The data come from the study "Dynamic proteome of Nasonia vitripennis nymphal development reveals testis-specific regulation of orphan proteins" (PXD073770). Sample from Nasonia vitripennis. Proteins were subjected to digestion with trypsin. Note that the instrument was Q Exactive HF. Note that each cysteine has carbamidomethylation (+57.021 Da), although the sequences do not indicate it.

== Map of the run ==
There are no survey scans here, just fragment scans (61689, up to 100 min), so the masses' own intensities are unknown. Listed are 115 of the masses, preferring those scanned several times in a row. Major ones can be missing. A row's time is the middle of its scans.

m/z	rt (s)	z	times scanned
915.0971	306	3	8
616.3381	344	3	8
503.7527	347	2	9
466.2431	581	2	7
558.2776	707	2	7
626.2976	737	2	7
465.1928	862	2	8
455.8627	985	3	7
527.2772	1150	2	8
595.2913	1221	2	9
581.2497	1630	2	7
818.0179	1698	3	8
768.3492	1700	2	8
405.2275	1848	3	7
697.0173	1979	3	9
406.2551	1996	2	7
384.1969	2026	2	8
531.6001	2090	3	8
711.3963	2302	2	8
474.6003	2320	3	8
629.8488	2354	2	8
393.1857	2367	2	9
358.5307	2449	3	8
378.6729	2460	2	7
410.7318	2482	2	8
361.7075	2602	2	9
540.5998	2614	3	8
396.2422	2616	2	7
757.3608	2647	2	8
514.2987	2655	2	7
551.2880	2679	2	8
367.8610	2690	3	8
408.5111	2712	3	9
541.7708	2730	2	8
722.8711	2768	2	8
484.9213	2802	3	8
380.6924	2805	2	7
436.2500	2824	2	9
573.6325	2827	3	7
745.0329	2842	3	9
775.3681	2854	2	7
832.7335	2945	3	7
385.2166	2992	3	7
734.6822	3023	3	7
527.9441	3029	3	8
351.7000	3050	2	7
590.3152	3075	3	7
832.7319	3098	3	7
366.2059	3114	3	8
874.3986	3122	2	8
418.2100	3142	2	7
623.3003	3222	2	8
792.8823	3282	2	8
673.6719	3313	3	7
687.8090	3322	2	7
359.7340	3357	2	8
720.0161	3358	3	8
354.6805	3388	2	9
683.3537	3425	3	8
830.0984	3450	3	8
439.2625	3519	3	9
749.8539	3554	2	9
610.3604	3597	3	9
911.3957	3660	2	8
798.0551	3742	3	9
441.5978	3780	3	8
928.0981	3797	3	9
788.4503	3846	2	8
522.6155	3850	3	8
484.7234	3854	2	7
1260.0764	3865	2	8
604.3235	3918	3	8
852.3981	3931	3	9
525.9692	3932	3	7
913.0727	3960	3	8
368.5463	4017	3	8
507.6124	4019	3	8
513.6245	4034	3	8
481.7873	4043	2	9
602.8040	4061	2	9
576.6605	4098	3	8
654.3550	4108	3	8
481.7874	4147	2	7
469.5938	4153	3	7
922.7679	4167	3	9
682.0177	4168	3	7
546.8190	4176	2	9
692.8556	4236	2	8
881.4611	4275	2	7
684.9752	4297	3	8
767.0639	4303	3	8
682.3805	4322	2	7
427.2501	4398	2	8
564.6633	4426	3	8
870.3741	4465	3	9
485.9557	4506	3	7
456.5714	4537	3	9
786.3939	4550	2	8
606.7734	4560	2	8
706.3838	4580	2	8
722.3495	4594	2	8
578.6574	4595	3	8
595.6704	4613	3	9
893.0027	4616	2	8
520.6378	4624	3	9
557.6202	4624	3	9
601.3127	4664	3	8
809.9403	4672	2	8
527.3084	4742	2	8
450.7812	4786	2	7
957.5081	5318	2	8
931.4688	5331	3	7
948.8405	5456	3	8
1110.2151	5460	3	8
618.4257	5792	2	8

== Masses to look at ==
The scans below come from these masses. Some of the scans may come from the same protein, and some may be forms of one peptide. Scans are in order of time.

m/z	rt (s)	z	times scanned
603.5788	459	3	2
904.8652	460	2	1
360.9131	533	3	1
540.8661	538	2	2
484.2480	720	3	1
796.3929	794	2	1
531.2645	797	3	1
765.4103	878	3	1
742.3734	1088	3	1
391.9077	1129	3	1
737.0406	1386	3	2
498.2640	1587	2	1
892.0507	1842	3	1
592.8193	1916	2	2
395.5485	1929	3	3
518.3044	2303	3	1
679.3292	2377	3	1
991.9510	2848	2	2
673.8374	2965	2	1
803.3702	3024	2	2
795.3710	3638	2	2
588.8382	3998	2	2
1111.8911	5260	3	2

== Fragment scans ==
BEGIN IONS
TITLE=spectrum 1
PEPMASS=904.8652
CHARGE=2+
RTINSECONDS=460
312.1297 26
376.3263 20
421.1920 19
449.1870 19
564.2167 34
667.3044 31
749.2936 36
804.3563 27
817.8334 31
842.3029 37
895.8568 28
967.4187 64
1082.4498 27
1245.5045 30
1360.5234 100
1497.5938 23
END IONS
Ranked matches:
1. SSHHDYDYHGSSSSSR - 0.99
Fragment matches: b(3) = 312.13, a(4) = 421.19, b(4) = 449.19, b(5) = 564.22, y(7) = 667.30, y(13)^2 = 749.29, y(8) = 804.36, y(14)^2 = 817.83, b(7) = 842.30, parent-18^2 = 895.86, y(9) = 967.42, y(10) = 1082.45, y(11) = 1245.50, y(12) = 1360.52, y(13) = 1497.59

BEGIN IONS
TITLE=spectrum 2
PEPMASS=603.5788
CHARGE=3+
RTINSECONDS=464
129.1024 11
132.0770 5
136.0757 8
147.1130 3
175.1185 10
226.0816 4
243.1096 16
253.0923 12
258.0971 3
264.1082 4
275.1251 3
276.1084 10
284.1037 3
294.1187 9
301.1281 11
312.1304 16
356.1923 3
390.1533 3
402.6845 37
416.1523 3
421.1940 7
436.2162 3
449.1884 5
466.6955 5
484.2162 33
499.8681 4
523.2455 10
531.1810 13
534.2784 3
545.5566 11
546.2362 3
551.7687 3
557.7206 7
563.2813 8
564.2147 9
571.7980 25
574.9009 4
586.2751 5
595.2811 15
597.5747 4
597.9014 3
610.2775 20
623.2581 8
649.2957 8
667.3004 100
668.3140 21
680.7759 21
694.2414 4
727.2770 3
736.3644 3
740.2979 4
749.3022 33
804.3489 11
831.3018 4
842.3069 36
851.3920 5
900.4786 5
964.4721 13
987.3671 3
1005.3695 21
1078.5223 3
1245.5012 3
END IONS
Same neutral mass as scan 1, in a different charge state and at about the same time. Shared peaks include scan 1's b(3), b(4), b(5), b(7), y(7), y(8), y(11) and y(13)^2.
Ranked matches:
1. SSHHDYDYHGSSSSSR - 0.99
Fragment matches: immonium Y = 136.08, y(1) = 175.12, internal-HD = 253.09, internal-HH = 275.13, b(3)-18 = 294.12, internal-YH = 301.13, b(3) = 312.13, internal-HHD = 390.15, y(8)^2 = 402.68, a(4) = 421.19, y(4) = 436.22, b(4) = 449.19, y(9)^2 = 484.22, y(13)^3 = 499.87, y(5) = 523.25, internal-HDYD = 531.18, y(14)^3 = 545.56, b(5) = 564.21, parent-18^3 = 597.57, parent-17^3 = 597.90, y(6) = 610.28, y(11)^2 = 623.26, y(7)-18 = 649.30, y(7) = 667.30, y(12)^2 = 680.78, b(6) = 727.28, y(13)-18^2 = 740.30, y(13)^2 = 749.30, y(8) = 804.35, b(7) = 842.31, b(8)-18 = 987.37, b(8) = 1005.37, y(11) = 1245.50

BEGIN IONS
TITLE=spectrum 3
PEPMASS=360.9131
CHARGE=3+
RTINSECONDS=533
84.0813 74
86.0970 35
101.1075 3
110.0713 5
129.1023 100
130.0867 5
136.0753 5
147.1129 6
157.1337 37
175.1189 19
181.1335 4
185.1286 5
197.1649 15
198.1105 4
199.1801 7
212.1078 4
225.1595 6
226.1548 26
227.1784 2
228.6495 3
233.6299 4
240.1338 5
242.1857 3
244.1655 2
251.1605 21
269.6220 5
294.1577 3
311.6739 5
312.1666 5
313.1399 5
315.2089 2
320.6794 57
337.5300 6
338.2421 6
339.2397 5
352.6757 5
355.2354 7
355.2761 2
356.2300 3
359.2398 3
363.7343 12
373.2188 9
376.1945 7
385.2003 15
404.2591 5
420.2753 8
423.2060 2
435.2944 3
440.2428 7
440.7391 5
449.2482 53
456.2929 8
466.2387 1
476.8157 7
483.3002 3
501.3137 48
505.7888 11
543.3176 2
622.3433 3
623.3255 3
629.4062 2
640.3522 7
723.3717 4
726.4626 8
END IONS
Ranked matches:
1. KILPKPTRK - 0.99
Fragment matches: immonium K-17 = 84.08, immonium L/I = 86.10, a(1) = 101.11, y(1)-18 = 129.10, y(1)-17 = 130.09, y(1) = 147.11, b(2)-17 = 225.16, b(2) = 242.19, y(4)^2 = 251.16, y(5)^2 = 315.21, b(3)-17 = 338.24, b(6)^2 = 339.24, parent-17^3 = 355.24, b(3) = 355.28, y(6)^2 = 363.73, y(3) = 404.26, y(7)^2 = 420.28, b(4)-17 = 435.29, y(8)^2 = 476.82, y(4)-18 = 483.30, y(4) = 501.31, y(5) = 629.41, y(6) = 726.46

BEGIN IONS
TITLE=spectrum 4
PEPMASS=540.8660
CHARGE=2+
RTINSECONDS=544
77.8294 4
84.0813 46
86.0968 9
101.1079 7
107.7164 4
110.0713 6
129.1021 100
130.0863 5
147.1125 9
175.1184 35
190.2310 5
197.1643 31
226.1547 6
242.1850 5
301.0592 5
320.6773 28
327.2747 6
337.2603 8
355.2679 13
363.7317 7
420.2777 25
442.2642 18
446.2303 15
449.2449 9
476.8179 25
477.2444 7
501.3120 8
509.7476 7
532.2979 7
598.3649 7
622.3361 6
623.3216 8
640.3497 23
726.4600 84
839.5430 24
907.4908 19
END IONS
The same neutral mass as scan 3, in a different charge state and at about the same time. Shared peaks include scan 3's b(2), b(3), y(1), y(4), y(6), y(6)^2, y(7)^2 and y(8)^2.
Ranked matches:
1. KILPKPTRK - 0.99
Fragment matches: immonium K-17 = 84.08, immonium L/I = 86.10, a(1) = 101.11, y(1)-18 = 129.10, y(1)-17 = 130.09, y(1) = 147.11, b(2) = 242.19, a(3) = 327.27, b(3)-18 = 337.26, b(3) = 355.27, y(6)^2 = 363.73, y(7)^2 = 420.28, y(8)^2 = 476.82, y(4) = 501.31, y(6) = 726.46, y(7) = 839.54

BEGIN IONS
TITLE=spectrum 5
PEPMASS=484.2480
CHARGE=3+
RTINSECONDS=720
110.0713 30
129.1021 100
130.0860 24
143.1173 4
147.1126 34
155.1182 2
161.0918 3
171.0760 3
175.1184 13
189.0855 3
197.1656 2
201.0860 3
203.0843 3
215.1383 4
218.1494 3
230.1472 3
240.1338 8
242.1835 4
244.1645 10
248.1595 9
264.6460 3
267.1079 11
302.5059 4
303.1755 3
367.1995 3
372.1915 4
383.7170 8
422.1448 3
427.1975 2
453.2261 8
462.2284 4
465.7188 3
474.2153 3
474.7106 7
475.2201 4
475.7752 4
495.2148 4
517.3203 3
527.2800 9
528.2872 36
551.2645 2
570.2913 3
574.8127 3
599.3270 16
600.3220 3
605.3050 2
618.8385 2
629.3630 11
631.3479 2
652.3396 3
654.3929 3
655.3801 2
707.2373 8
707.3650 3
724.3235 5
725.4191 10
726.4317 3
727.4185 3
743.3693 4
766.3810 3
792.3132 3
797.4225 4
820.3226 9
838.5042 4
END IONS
Ranked matches:
1. HELDTQKAPNAAR - 0.90
Fragment matches: immonium H = 110.07, y(1) = 175.12, y(5)^2 = 264.65, b(2) = 267.11, b(8)-18^2 = 453.23, b(8)^2 = 462.23, b(4) = 495.21, y(5) = 528.29, y(6) = 599.33, b(6) = 724.32, y(7) = 727.42

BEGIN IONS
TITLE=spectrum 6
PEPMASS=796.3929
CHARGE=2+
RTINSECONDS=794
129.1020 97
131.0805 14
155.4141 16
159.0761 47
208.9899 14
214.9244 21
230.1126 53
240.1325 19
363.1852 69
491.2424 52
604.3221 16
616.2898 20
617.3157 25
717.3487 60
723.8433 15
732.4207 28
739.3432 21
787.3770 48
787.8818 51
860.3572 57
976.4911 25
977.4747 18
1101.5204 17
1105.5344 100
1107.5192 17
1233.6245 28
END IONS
Ranked matches:
1. SAAEKEEDKIQSEK - 0.99
Fragment matches: y(1)-18 = 129.10, a(2) = 131.08, b(2) = 159.08, b(3) = 230.11, y(3) = 363.19, y(4) = 491.24, y(5) = 604.32, b(6) = 616.29, y(10)^2 = 617.32, y(12)^2 = 717.35, y(6) = 732.42, parent-18^2 = 787.38, parent-17^2 = 787.88, b(8) = 860.36, y(8) = 976.49, y(9) = 1105.53, y(10) = 1233.62

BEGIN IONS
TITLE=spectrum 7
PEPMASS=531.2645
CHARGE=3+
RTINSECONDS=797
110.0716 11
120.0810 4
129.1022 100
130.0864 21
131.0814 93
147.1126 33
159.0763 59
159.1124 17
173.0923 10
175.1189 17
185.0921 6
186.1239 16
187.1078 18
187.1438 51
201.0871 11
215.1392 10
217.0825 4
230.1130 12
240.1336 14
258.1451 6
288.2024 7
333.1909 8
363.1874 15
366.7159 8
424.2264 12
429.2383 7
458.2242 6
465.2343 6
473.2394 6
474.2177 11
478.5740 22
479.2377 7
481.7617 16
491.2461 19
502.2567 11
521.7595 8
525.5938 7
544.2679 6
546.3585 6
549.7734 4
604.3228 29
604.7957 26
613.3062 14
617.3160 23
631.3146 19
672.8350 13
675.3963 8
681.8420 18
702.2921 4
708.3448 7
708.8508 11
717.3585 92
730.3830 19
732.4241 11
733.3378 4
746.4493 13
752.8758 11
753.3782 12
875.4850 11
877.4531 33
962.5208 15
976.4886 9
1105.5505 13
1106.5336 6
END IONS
Same neutral mass as scan 6, in a different charge state and at about the same time. Shared peaks include scan 6's b(3), y(3), y(4), y(5), y(6), y(8), y(10)^2 and y(12)^2.
Ranked matches:
1. SAAEKEEDKIQSEK - 0.99
Fragment matches: y(1)-18 = 129.10, y(1)-17 = 130.09, a(2) = 131.08, y(1) = 147.11, b(2) = 159.08, y(3)-18^2 = 173.09, internal-AE = 201.09, internal-SE = 217.08, b(3) = 230.11, y(2)-18 = 258.15, y(3) = 363.19, y(6)^2 = 366.72, y(7)^2 = 424.23, internal-AEKE = 458.22, y(4)-18 = 473.24, y(4)-17 = 474.22, y(12)^3 = 478.57, y(4) = 491.25, y(13)^3 = 502.26, parent-17^3 = 525.59, y(9)-18^2 = 544.27, y(5) = 604.32, y(10)^2 = 617.32, y(11)-18^2 = 672.84, y(11)^2 = 681.84, y(12)-17^2 = 708.85, y(12)^2 = 717.36, y(6) = 732.42, y(13)^2 = 752.88, y(13)^2 isotope = 753.38, y(8) = 976.49

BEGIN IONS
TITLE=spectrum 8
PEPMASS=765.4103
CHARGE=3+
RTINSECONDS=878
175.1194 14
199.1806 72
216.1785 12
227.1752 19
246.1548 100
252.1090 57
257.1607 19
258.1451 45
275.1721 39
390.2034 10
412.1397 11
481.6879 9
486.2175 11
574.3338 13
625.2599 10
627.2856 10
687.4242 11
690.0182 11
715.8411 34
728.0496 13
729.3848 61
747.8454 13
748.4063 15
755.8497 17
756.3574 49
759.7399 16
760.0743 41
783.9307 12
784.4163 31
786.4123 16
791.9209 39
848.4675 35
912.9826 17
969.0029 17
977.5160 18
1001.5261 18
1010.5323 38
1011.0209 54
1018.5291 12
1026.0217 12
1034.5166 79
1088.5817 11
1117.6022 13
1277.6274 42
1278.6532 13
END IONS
Ranked matches:
1. LLDQEIHKTQSSGKPNKDQK - 0.90
Fragment matches: a(2) = 199.18, b(2) = 227.18, y(2)-18 = 257.16, y(2)-17 = 258.15, y(2) = 275.17, y(3) = 390.20, internal-LDQE = 486.22, y(18)^3 = 690.02, y(6) = 729.38, parent-17^3 = 759.74, parent-17^3 isotope = 760.07, y(14)^2 = 791.92, y(15)^2 = 848.47, y(16)^2 = 912.98, y(9) = 1001.53, b(18)^2 = 1010.53, y(18)-17^2 = 1026.02, y(18)^2 = 1034.52, y(10) = 1088.58

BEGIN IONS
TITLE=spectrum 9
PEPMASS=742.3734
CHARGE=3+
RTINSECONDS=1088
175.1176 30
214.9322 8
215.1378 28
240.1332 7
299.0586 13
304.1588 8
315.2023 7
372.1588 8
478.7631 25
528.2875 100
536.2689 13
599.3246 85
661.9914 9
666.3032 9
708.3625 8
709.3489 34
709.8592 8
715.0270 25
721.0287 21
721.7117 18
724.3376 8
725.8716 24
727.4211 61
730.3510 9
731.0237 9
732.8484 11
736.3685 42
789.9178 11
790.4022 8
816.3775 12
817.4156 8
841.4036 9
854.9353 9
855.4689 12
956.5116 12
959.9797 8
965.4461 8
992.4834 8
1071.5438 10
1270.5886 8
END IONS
Compared with scan 5, the neutral mass is about 774.38 Da heavier. The peaks in common include scan 5's y(1), y(5), y(6) and y(7).
Ranked matches:
1. ELM(ox)QEKHELDTQKAPNAAR - 0.99
Fragment matches: y(1) = 175.12, a(2) = 215.14, b(3)-18 = 372.16, y(9)^2 = 478.76, y(5) = 528.29, y(10)^2 = 536.27, y(6) = 599.32, parent-64^3 = 721.03, y(13)^2 = 725.87, y(7) = 727.42, parent-18^3 = 736.37, y(14)^2 = 789.92, y(8) = 855.47, y(9) = 956.51, y(10) = 1071.54

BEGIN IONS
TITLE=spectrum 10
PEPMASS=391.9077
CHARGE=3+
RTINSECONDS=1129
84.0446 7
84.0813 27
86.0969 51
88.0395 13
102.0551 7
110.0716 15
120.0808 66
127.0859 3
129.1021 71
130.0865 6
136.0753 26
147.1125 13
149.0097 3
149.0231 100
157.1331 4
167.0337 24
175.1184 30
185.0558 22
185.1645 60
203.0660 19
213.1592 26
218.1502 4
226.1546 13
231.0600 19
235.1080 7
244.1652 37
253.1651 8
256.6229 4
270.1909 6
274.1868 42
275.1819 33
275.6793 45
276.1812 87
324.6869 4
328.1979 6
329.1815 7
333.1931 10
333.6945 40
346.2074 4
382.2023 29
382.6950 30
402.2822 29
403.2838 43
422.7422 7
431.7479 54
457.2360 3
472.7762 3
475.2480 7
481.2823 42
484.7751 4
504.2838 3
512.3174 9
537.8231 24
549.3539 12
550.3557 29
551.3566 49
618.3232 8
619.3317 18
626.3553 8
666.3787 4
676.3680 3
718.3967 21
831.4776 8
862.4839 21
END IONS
Ranked matches:
1. VLVPVREHPK - 0.99
Fragment matches: immonium E-18 = 84.04, immonium K-17 = 84.08, immonium L/I = 86.10, immonium E = 102.06, immonium H = 110.07, y(1)-18 = 129.10, y(1)-17 = 130.09, y(1) = 147.11, a(2) = 185.16, b(2) = 213.16, y(2)-18 = 226.15, y(2) = 244.17, y(7)-18^2 = 422.74, y(7)^2 = 431.75, y(8)^2 = 481.28, y(9)^2 = 537.82, internal-PVREH = 619.33, y(7) = 862.48

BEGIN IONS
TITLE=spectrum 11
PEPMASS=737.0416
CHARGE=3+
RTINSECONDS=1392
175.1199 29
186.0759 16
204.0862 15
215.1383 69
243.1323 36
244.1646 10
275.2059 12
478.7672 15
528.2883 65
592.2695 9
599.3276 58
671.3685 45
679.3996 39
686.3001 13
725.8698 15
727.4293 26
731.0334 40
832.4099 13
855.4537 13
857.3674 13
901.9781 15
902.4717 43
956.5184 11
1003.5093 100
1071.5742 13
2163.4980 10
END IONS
Against scan 9, the neutral mass is about 16.00 Da lighter. Shared peaks include scan 9's y(1), y(5), y(6), y(7), y(9), y(9)^2 and y(13)^2.
Ranked matches:
1. ELMQEKHELDTQKAPNAAR - 0.90
Fragment matches: y(1) = 175.12, a(2) = 215.14, b(2) = 243.13, y(9)^2 = 478.77, y(5) = 528.29, y(6) = 599.33, y(13)^2 = 725.87, y(7) = 727.43, parent-18^3 = 731.03, b(14)-18^2 = 832.41, y(9) = 956.52, y(10) = 1071.57

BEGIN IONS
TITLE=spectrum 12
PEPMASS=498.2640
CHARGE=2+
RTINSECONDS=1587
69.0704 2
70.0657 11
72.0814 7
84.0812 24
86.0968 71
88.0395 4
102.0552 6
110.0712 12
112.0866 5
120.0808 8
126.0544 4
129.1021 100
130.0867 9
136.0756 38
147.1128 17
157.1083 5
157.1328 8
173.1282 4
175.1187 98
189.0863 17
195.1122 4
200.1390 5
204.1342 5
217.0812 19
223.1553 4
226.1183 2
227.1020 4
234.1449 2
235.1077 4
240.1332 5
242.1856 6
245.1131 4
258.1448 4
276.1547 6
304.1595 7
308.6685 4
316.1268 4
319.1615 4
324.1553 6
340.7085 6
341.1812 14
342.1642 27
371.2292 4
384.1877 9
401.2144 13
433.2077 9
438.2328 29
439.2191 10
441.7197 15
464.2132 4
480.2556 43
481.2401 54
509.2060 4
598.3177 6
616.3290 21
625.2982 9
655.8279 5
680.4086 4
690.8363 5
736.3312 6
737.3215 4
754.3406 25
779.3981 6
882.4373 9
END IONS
Ranked matches:
1. IKEWYEK - 0.95
Fragment matches: immonium K-17 = 84.08, immonium L/I = 86.10, immonium E = 102.06, y(1)-18 = 129.10, y(1)-17 = 130.09, immonium Y = 136.08, y(1) = 147.11, b(2) = 242.19, y(2)-18 = 258.14, y(2) = 276.15, b(3) = 371.23, y(6)-17^2 = 433.21, y(3) = 439.22, y(6)^2 = 441.72, y(4) = 625.30, y(5)-18 = 736.33, y(5)-17 = 737.32, y(5) = 754.34, y(6) = 882.44

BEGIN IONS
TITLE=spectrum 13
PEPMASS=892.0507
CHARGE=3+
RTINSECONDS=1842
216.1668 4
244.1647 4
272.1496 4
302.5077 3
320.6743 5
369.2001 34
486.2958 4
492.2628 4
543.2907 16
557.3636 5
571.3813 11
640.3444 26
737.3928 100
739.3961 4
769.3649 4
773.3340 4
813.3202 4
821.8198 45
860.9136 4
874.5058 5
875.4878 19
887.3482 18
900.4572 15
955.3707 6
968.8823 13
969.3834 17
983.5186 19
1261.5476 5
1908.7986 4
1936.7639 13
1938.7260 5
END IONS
Ranked matches:
1. YGSGDRHYSSSNTDDMYPPPPSSR picked at isotope +1 - 0.90
Fragment matches: y(5)^2 = 272.15, y(6)^2 = 320.67, y(7)^2 = 369.20, y(5) = 543.29, y(6) = 640.34, y(7) = 737.39, b(7) = 773.33, b(15)-17^2 = 813.32, b(15)^2 = 821.82, b(16)^2 = 887.35, y(8) = 900.46, b(17)^2 = 968.88, b(17)^2 isotope = 969.38, y(11) = 1261.55, b(17) = 1936.76

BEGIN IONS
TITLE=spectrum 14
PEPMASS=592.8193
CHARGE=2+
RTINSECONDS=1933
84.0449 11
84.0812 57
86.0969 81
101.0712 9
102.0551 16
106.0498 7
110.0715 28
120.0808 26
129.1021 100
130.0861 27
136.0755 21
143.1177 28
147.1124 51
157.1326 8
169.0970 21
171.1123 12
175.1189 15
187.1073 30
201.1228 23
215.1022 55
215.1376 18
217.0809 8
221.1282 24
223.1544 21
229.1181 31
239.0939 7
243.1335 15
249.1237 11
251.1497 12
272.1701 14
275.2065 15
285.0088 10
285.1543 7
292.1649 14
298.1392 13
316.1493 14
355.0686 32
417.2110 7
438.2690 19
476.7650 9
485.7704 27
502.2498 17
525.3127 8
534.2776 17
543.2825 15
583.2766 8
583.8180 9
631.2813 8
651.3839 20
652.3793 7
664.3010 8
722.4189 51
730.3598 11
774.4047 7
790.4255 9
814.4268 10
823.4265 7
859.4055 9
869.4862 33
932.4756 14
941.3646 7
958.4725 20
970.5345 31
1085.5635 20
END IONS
Ranked matches:
1. VDTFANVYKK - 0.99
Fragment matches: immonium K-17 = 84.08, immonium F = 120.08, y(1)-18 = 129.10, y(1)-17 = 130.09, immonium Y = 136.08, y(1) = 147.11, a(2) = 187.11, b(2) = 215.10, y(2) = 275.21, internal-ANV = 285.15, b(3)-18 = 298.14, b(3) = 316.15, y(3) = 438.27, y(8)-18^2 = 476.77, y(8)^2 = 485.77, y(9)-18^2 = 534.28, y(9)^2 = 543.28, parent-18^2 = 583.82, y(5) = 651.38, y(6) = 722.42, y(7) = 869.49, y(8) = 970.53, y(9) = 1085.56

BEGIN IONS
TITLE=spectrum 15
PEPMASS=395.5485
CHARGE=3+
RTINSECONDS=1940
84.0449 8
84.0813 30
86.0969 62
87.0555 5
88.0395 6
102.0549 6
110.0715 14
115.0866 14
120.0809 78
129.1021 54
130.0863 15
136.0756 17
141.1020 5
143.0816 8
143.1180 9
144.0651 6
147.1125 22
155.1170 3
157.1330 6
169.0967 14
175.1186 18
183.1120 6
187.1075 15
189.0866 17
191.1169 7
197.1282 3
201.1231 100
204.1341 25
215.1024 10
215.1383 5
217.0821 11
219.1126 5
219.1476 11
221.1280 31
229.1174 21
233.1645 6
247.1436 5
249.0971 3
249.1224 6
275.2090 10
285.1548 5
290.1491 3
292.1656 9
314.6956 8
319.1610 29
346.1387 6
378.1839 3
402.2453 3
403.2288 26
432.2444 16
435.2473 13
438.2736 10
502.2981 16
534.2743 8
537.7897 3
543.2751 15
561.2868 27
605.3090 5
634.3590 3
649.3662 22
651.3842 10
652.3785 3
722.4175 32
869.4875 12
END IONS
Same neutral mass as scan 14, in a different charge state and at about the same time. The peaks in common include scan 14's b(2), y(1), y(2), y(3), y(5), y(6) and y(7).
Ranked matches:
1. VDTFANVYKK - 0.99
Fragment matches: immonium K-17 = 84.08, immonium N = 87.06, immonium D = 88.04, immonium F = 120.08, y(1)-18 = 129.10, y(1)-17 = 130.09, immonium Y = 136.08, y(1) = 147.11, a(2) = 187.11, b(2) = 215.10, y(2) = 275.21, internal-ANV = 285.15, y(7)^2 = 435.25, y(3) = 438.27, y(9)-18^2 = 534.27, y(5)-17 = 634.36, y(5) = 651.38, y(6) = 722.42, y(7) = 869.49

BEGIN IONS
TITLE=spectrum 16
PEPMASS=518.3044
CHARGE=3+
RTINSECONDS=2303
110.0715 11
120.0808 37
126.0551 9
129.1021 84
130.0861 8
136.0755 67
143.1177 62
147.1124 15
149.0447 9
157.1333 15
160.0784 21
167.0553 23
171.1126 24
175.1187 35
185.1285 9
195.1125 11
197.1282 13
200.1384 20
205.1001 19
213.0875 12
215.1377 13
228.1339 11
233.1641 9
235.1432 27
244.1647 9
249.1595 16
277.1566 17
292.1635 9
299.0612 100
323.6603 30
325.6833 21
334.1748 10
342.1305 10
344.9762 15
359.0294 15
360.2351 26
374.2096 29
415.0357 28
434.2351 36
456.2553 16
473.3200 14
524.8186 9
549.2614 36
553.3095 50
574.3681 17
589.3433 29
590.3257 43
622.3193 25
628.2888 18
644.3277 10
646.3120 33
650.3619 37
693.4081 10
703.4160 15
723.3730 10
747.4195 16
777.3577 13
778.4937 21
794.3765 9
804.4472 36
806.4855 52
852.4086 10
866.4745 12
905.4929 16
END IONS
Ranked matches:
1. GPTARPILPPPPPSR - 0.90
Fragment matches: y(1) = 175.12, a(3) = 228.13, y(5)^2 = 277.16, internal-PPP = 292.16, y(6)^2 = 325.68, y(7)^2 = 374.21, y(4) = 456.26, y(5) = 553.31, b(12)-17^2 = 589.34, y(6) = 650.36, b(7) = 693.41, y(7) = 747.42, a(8) = 778.49, b(8) = 806.49

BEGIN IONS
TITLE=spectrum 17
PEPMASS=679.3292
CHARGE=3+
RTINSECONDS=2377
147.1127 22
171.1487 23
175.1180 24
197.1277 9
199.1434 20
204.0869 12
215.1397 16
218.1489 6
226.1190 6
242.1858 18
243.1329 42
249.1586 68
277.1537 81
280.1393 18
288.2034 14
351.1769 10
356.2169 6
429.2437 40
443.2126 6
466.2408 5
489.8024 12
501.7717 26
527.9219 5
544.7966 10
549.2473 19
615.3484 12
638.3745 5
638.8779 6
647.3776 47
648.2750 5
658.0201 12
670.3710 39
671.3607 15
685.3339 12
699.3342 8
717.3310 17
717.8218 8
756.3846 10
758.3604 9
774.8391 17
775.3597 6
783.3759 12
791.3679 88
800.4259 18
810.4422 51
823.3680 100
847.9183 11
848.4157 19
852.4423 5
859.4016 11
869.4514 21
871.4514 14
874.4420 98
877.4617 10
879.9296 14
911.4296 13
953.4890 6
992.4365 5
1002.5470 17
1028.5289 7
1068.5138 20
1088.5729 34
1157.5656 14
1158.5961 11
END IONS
Ranked matches:
1. YLIPDNNDNIRQEQM(ox)R picked at isotope +1 - 0.90
Fragment matches: y(1) = 175.12, a(2) = 249.16, b(2) = 277.15, y(13)^3 = 549.25, y(11)-64^2 = 685.33, b(6)-17 = 699.33, y(11)^2 = 717.33, y(12)^2 = 774.84, y(13)-64^2 = 791.37, y(13)^2 = 823.37, b(14)-18^2 = 848.42

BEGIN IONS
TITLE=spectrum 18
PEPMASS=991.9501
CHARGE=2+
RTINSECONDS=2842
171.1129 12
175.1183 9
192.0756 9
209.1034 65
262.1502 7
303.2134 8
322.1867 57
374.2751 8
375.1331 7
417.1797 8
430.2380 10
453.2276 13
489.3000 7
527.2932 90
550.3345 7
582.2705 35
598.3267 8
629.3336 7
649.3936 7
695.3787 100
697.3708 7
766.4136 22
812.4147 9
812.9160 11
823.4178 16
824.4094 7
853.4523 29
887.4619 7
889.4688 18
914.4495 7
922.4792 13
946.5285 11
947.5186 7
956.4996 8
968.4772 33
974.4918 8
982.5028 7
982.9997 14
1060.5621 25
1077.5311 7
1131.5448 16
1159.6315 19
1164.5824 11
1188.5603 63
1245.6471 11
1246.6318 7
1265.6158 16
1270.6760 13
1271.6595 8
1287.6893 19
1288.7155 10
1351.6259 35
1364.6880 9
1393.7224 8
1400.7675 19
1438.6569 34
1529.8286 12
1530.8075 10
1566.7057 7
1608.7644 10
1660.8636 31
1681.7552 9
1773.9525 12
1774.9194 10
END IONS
Ranked matches:
1. VAMDQSYGYDSAPAPPASR - 0.99
Fragment matches: b(2) = 171.11, y(1) = 175.12, y(2) = 262.15, internal-MDQ = 375.13, b(4) = 417.18, y(4) = 430.24, y(5) = 527.29, y(6) = 598.33, y(7) = 695.38, y(8) = 766.41, y(9) = 853.45, y(10) = 968.48, y(11) = 1131.54, y(12) = 1188.56, y(13) = 1351.63, y(14) = 1438.66, y(15) = 1566.71, y(16) = 1681.76
Probable second peptide in the scan: AHIMEIQVNGGTIEDKVK (2+, m/z 991.52): b(2) = 209.10, b(3) = 322.19, y(3) = 374.28, b(4) = 453.23, y(4) = 489.30, b(5) = 582.27, b(8) = 922.48, y(10) = 1060.56, y(11) = 1159.63, y(12) = 1287.69, b(13) = 1364.69, y(13) = 1400.77, b(15) = 1608.76, y(15) = 1660.86

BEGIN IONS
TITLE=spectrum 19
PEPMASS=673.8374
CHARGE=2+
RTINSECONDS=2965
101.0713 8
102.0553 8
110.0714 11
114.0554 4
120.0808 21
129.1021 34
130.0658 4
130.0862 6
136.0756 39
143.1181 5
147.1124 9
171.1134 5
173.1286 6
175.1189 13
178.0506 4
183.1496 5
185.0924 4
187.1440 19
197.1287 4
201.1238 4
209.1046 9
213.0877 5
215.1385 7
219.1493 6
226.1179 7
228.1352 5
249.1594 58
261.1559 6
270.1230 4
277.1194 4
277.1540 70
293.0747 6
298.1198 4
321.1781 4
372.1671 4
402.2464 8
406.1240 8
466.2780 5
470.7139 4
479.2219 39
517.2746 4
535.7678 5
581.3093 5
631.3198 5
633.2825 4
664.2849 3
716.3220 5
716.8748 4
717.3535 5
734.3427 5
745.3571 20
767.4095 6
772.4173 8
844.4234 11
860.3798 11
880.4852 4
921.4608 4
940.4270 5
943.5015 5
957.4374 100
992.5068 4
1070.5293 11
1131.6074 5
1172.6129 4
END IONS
Ranked matches:
1. YLIPDNNDNIR - 0.99
Fragment matches: immonium Y = 136.08, y(1) = 175.12, internal-PD-28 = 185.09, internal-PD = 213.09, internal-NI = 228.14, a(2) = 249.16, b(2) = 277.15, y(3) = 402.25, y(8)-17^2 = 470.71, y(8)^2 = 479.22, y(4) = 517.27, y(9)^2 = 535.77, y(5) = 631.32, y(6) = 745.36, y(7) = 860.38, y(8) = 957.44, y(9) = 1070.53

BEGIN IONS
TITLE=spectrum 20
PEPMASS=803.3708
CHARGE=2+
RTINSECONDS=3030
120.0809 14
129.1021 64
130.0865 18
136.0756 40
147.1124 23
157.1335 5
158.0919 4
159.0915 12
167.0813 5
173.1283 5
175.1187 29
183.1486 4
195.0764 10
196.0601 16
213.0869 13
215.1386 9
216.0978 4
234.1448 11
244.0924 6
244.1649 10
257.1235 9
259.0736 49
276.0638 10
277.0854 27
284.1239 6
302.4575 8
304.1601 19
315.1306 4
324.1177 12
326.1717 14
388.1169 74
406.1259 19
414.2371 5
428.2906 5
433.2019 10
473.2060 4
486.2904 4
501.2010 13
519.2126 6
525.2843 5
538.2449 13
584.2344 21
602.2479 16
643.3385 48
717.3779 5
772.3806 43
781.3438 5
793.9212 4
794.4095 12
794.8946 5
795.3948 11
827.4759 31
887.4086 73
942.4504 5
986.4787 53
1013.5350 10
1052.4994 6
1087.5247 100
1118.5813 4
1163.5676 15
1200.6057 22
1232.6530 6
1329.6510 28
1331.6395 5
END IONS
Ranked matches:
1. EM(ox)ELTVDEPIEER - 0.99
Fragment matches: y(1)-17 = 158.09, y(1) = 175.12, b(2)-64 = 213.09, internal-LT = 215.14, b(2)-18 = 259.07, b(2) = 277.09, y(2) = 304.16, b(3)-18 = 388.12, b(3) = 406.13, y(3) = 433.20, b(4)-18 = 501.20, b(4) = 519.21, b(5)-18 = 602.25, y(5) = 643.34, y(6) = 772.38, y(7) = 887.41, y(8) = 986.48, y(9) = 1087.52, y(10) = 1200.61, y(11) = 1329.65

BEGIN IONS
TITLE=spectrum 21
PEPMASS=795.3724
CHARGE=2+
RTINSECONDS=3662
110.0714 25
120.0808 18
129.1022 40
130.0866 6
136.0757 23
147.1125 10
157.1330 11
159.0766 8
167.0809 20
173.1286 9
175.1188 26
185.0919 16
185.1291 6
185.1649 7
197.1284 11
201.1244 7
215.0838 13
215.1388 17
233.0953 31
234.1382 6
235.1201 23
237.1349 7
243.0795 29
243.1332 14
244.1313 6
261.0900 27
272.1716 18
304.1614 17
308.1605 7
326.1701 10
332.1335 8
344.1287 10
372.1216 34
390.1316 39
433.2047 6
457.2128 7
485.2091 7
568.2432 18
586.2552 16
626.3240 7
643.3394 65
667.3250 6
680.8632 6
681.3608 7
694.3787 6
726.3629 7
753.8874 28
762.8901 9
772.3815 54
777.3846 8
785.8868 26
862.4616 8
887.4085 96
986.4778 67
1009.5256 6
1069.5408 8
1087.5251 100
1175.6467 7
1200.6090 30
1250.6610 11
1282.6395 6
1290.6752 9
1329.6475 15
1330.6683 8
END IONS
Relative to scan 20, this peptide measures about 16.00 Da lighter. The peaks in common include scan 20's y(3), y(5), y(6), y(7), y(8), y(9), y(10) and y(11). Moved by the same mass: scan 20's b(2) to 261.09, b(3) to 390.13.
Ranked matches:
1. EMELTVDEPIEER - 0.99
Fragment matches: internal-TV-28 = 173.13, y(1) = 175.12, internal-LT-18 = 197.13, internal-TV = 201.12, internal-LT = 215.14, a(2) = 233.10, b(2)-18 = 243.08, internal-EL = 243.13, b(2) = 261.09, y(2) = 304.16, b(3)-18 = 372.12, b(3) = 390.13, y(3) = 433.20, b(4)-18 = 485.21, b(5)-18 = 586.26, y(5) = 643.34, y(6) = 772.38, y(7) = 887.41, y(8) = 986.48, y(9) = 1087.53, y(10) = 1200.61, y(11) = 1329.65

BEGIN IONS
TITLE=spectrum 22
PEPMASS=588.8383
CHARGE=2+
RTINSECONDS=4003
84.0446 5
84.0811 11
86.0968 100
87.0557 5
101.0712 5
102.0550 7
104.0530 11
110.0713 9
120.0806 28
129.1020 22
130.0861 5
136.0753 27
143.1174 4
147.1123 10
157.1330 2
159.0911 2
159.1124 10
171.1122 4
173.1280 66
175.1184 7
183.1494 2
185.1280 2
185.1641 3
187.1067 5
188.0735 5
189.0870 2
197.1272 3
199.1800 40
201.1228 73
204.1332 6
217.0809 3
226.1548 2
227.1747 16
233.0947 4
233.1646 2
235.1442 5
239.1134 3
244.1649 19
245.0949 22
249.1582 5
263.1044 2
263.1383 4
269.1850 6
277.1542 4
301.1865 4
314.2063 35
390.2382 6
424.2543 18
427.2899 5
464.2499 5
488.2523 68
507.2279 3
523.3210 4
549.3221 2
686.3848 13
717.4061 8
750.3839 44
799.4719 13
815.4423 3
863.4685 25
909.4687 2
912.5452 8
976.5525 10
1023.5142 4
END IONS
Ranked matches:
1. SIIIYVPM(ox)PK - 0.99
Fragment matches: immonium K-17 = 84.08, immonium L/I = 86.10, immonium M = 104.05, y(1)-18 = 129.10, y(1)-17 = 130.09, immonium Y = 136.08, y(1) = 147.11, a(2) = 173.13, internal-VP = 197.13, internal-II-28 = 199.18, b(2) = 201.12, y(2)-18 = 226.15, internal-II = 227.17, internal-YV-28 = 235.14, y(2) = 244.16, internal-PM(ox) = 245.09, internal-IY-28 = 249.16, internal-YV = 263.14, internal-IY = 277.15, b(3) = 314.21, internal-IIY = 390.24, y(4)-64 = 424.25, b(4) = 427.29, y(4) = 488.25, internal-YVPM(ox) = 507.23, y(5)-64 = 523.32, y(6)-64 = 686.38, y(6) = 750.38, y(7)-64 = 799.47, y(7) = 863.47, y(8) = 976.55

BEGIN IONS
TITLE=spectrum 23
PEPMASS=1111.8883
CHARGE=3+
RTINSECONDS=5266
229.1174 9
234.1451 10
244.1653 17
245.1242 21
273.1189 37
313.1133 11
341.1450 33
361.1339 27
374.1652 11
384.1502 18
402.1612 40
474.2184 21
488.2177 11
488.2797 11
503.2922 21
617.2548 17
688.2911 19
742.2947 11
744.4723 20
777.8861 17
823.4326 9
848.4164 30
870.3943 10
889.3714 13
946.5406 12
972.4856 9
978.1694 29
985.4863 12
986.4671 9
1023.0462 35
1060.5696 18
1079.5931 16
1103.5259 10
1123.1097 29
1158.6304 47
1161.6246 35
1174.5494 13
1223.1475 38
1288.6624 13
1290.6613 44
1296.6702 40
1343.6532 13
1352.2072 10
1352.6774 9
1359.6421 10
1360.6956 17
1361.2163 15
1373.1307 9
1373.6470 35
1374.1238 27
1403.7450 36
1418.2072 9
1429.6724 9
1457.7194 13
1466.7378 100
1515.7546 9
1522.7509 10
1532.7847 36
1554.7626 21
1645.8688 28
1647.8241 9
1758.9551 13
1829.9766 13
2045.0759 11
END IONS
Ranked matches:
1. SGGAEPDQFEASISQALLELETNSDLKSQLR - 0.99
Fragment matches: internal-DL = 229.12, a(4) = 245.12, b(4) = 273.12, internal-PDQ = 341.15, a(5) = 374.17, b(5)-18 = 384.15, b(5) = 402.16, y(4) = 503.29, internal-PDQFE = 617.25, internal-PDQFEA = 688.29, b(8) = 742.29, y(6) = 744.47, y(14)^2 = 823.43, b(9) = 889.37, y(8) = 946.54, y(18)^2 = 1023.05, y(9) = 1060.57, y(19)^2 = 1079.59, y(20)^2 = 1123.11, y(21)^2 = 1158.63, y(10) = 1161.62, y(22)^2 = 1223.15, y(11) = 1290.66, y(23)^2 = 1296.67, y(24)-17^2 = 1352.21, y(24)^2 = 1360.70, y(12) = 1403.75, y(25)^2 = 1418.21, y(26)-18^2 = 1457.72, y(26)^2 = 1466.74, y(13)-17 = 1515.75, y(27)-17^2 = 1522.75, y(13) = 1532.78, y(14) = 1645.87, y(15) = 1758.96, y(16) = 1829.98, y(18) = 2045.08

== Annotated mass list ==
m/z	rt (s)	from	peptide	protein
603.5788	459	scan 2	SSHHDYDYHGSSSSSR	K Homology domain-containing protein (A0A7M7GHG5)
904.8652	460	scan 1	SSHHDYDYHGSSSSSR	K Homology domain-containing protein (A0A7M7GHG5)
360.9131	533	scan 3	KILPKPTRK	40S ribosomal protein S7 (A0A7M7QMA7)
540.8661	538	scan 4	KILPKPTRK	40S ribosomal protein S7 (A0A7M7QMA7)
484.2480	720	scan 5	HELDTQKAPNAAR	K Homology domain-containing protein (A0A7M7GHG5)
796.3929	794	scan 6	SAAEKEEDKIQSEK	K Homology domain-containing protein (A0A7M7GHG5)
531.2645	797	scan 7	SAAEKEEDKIQSEK	K Homology domain-containing protein (A0A7M7GHG5)
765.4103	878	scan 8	LLDQEIHKTQSSGKPNKDQK	K Homology domain-containing protein (A0A7M7GHG5)
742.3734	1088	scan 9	ELM(ox)QEKHELDTQKAPNAAR	K Homology domain-containing protein (A0A7M7GHG5)
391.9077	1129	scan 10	VLVPVREHPK	K Homology domain-containing protein (A0A7M7GHG5)
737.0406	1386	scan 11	ELMQEKHELDTQKAPNAAR	K Homology domain-containing protein (A0A7M7GHG5)
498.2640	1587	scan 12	IKEWYEK	KRT10 of Homo sapiens (or a close relative), a contaminant
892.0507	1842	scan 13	YGSGDRHYSSSNTDDMYPPPPSSR picked at isotope +1	K Homology domain-containing protein (A0A7M7GHG5)
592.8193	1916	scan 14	VDTFANVYKK	40S ribosomal protein S7 (A0A7M7QMA7)
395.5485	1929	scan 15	VDTFANVYKK	40S ribosomal protein S7 (A0A7M7QMA7)
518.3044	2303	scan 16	GPTARPILPPPPPSR	K Homology domain-containing protein (A0A7M7GHG5)
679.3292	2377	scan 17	YLIPDNNDNIRQEQM(ox)R picked at isotope +1	K Homology domain-containing protein (A0A7M7GHG5)
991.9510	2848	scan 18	VAMDQSYGYDSAPAPPASR	K Homology domain-containing protein (A0A7M7GHG5)
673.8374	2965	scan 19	YLIPDNNDNIR	K Homology domain-containing protein (A0A7M7GHG5)
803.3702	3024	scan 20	EM(ox)ELTVDEPIEER	K Homology domain-containing protein (A0A7M7GHG5)
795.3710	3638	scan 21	EMELTVDEPIEER	K Homology domain-containing protein (A0A7M7GHG5)
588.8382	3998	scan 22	SIIIYVPM(ox)PK	40S ribosomal protein S7 (A0A7M7QMA7)
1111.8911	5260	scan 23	SGGAEPDQFEASISQALLELETNSDLKSQLR	40S ribosomal protein S7 (A0A7M7QMA7)

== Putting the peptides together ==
- Scans 1, 2, 5, 6, 7, 8, 9, 10, 11, 13, 16, 17, 18, 19, 20 and 21: 12 peptides of K Homology domain-containing protein (A0A7M7GHG5). These scans cover residues 17-30, 37-75, 91-100, 185-213, 237-251 and 273-331 of its 432 residues.
- Scans 3, 4, 14, 15, 22 and 23: 4 peptides of 40S ribosomal protein S7 (100114772, A0A7M7QMA7). These scans cover residues 12-42, 59-68, 99-107 and 170-179 of its 194 residues.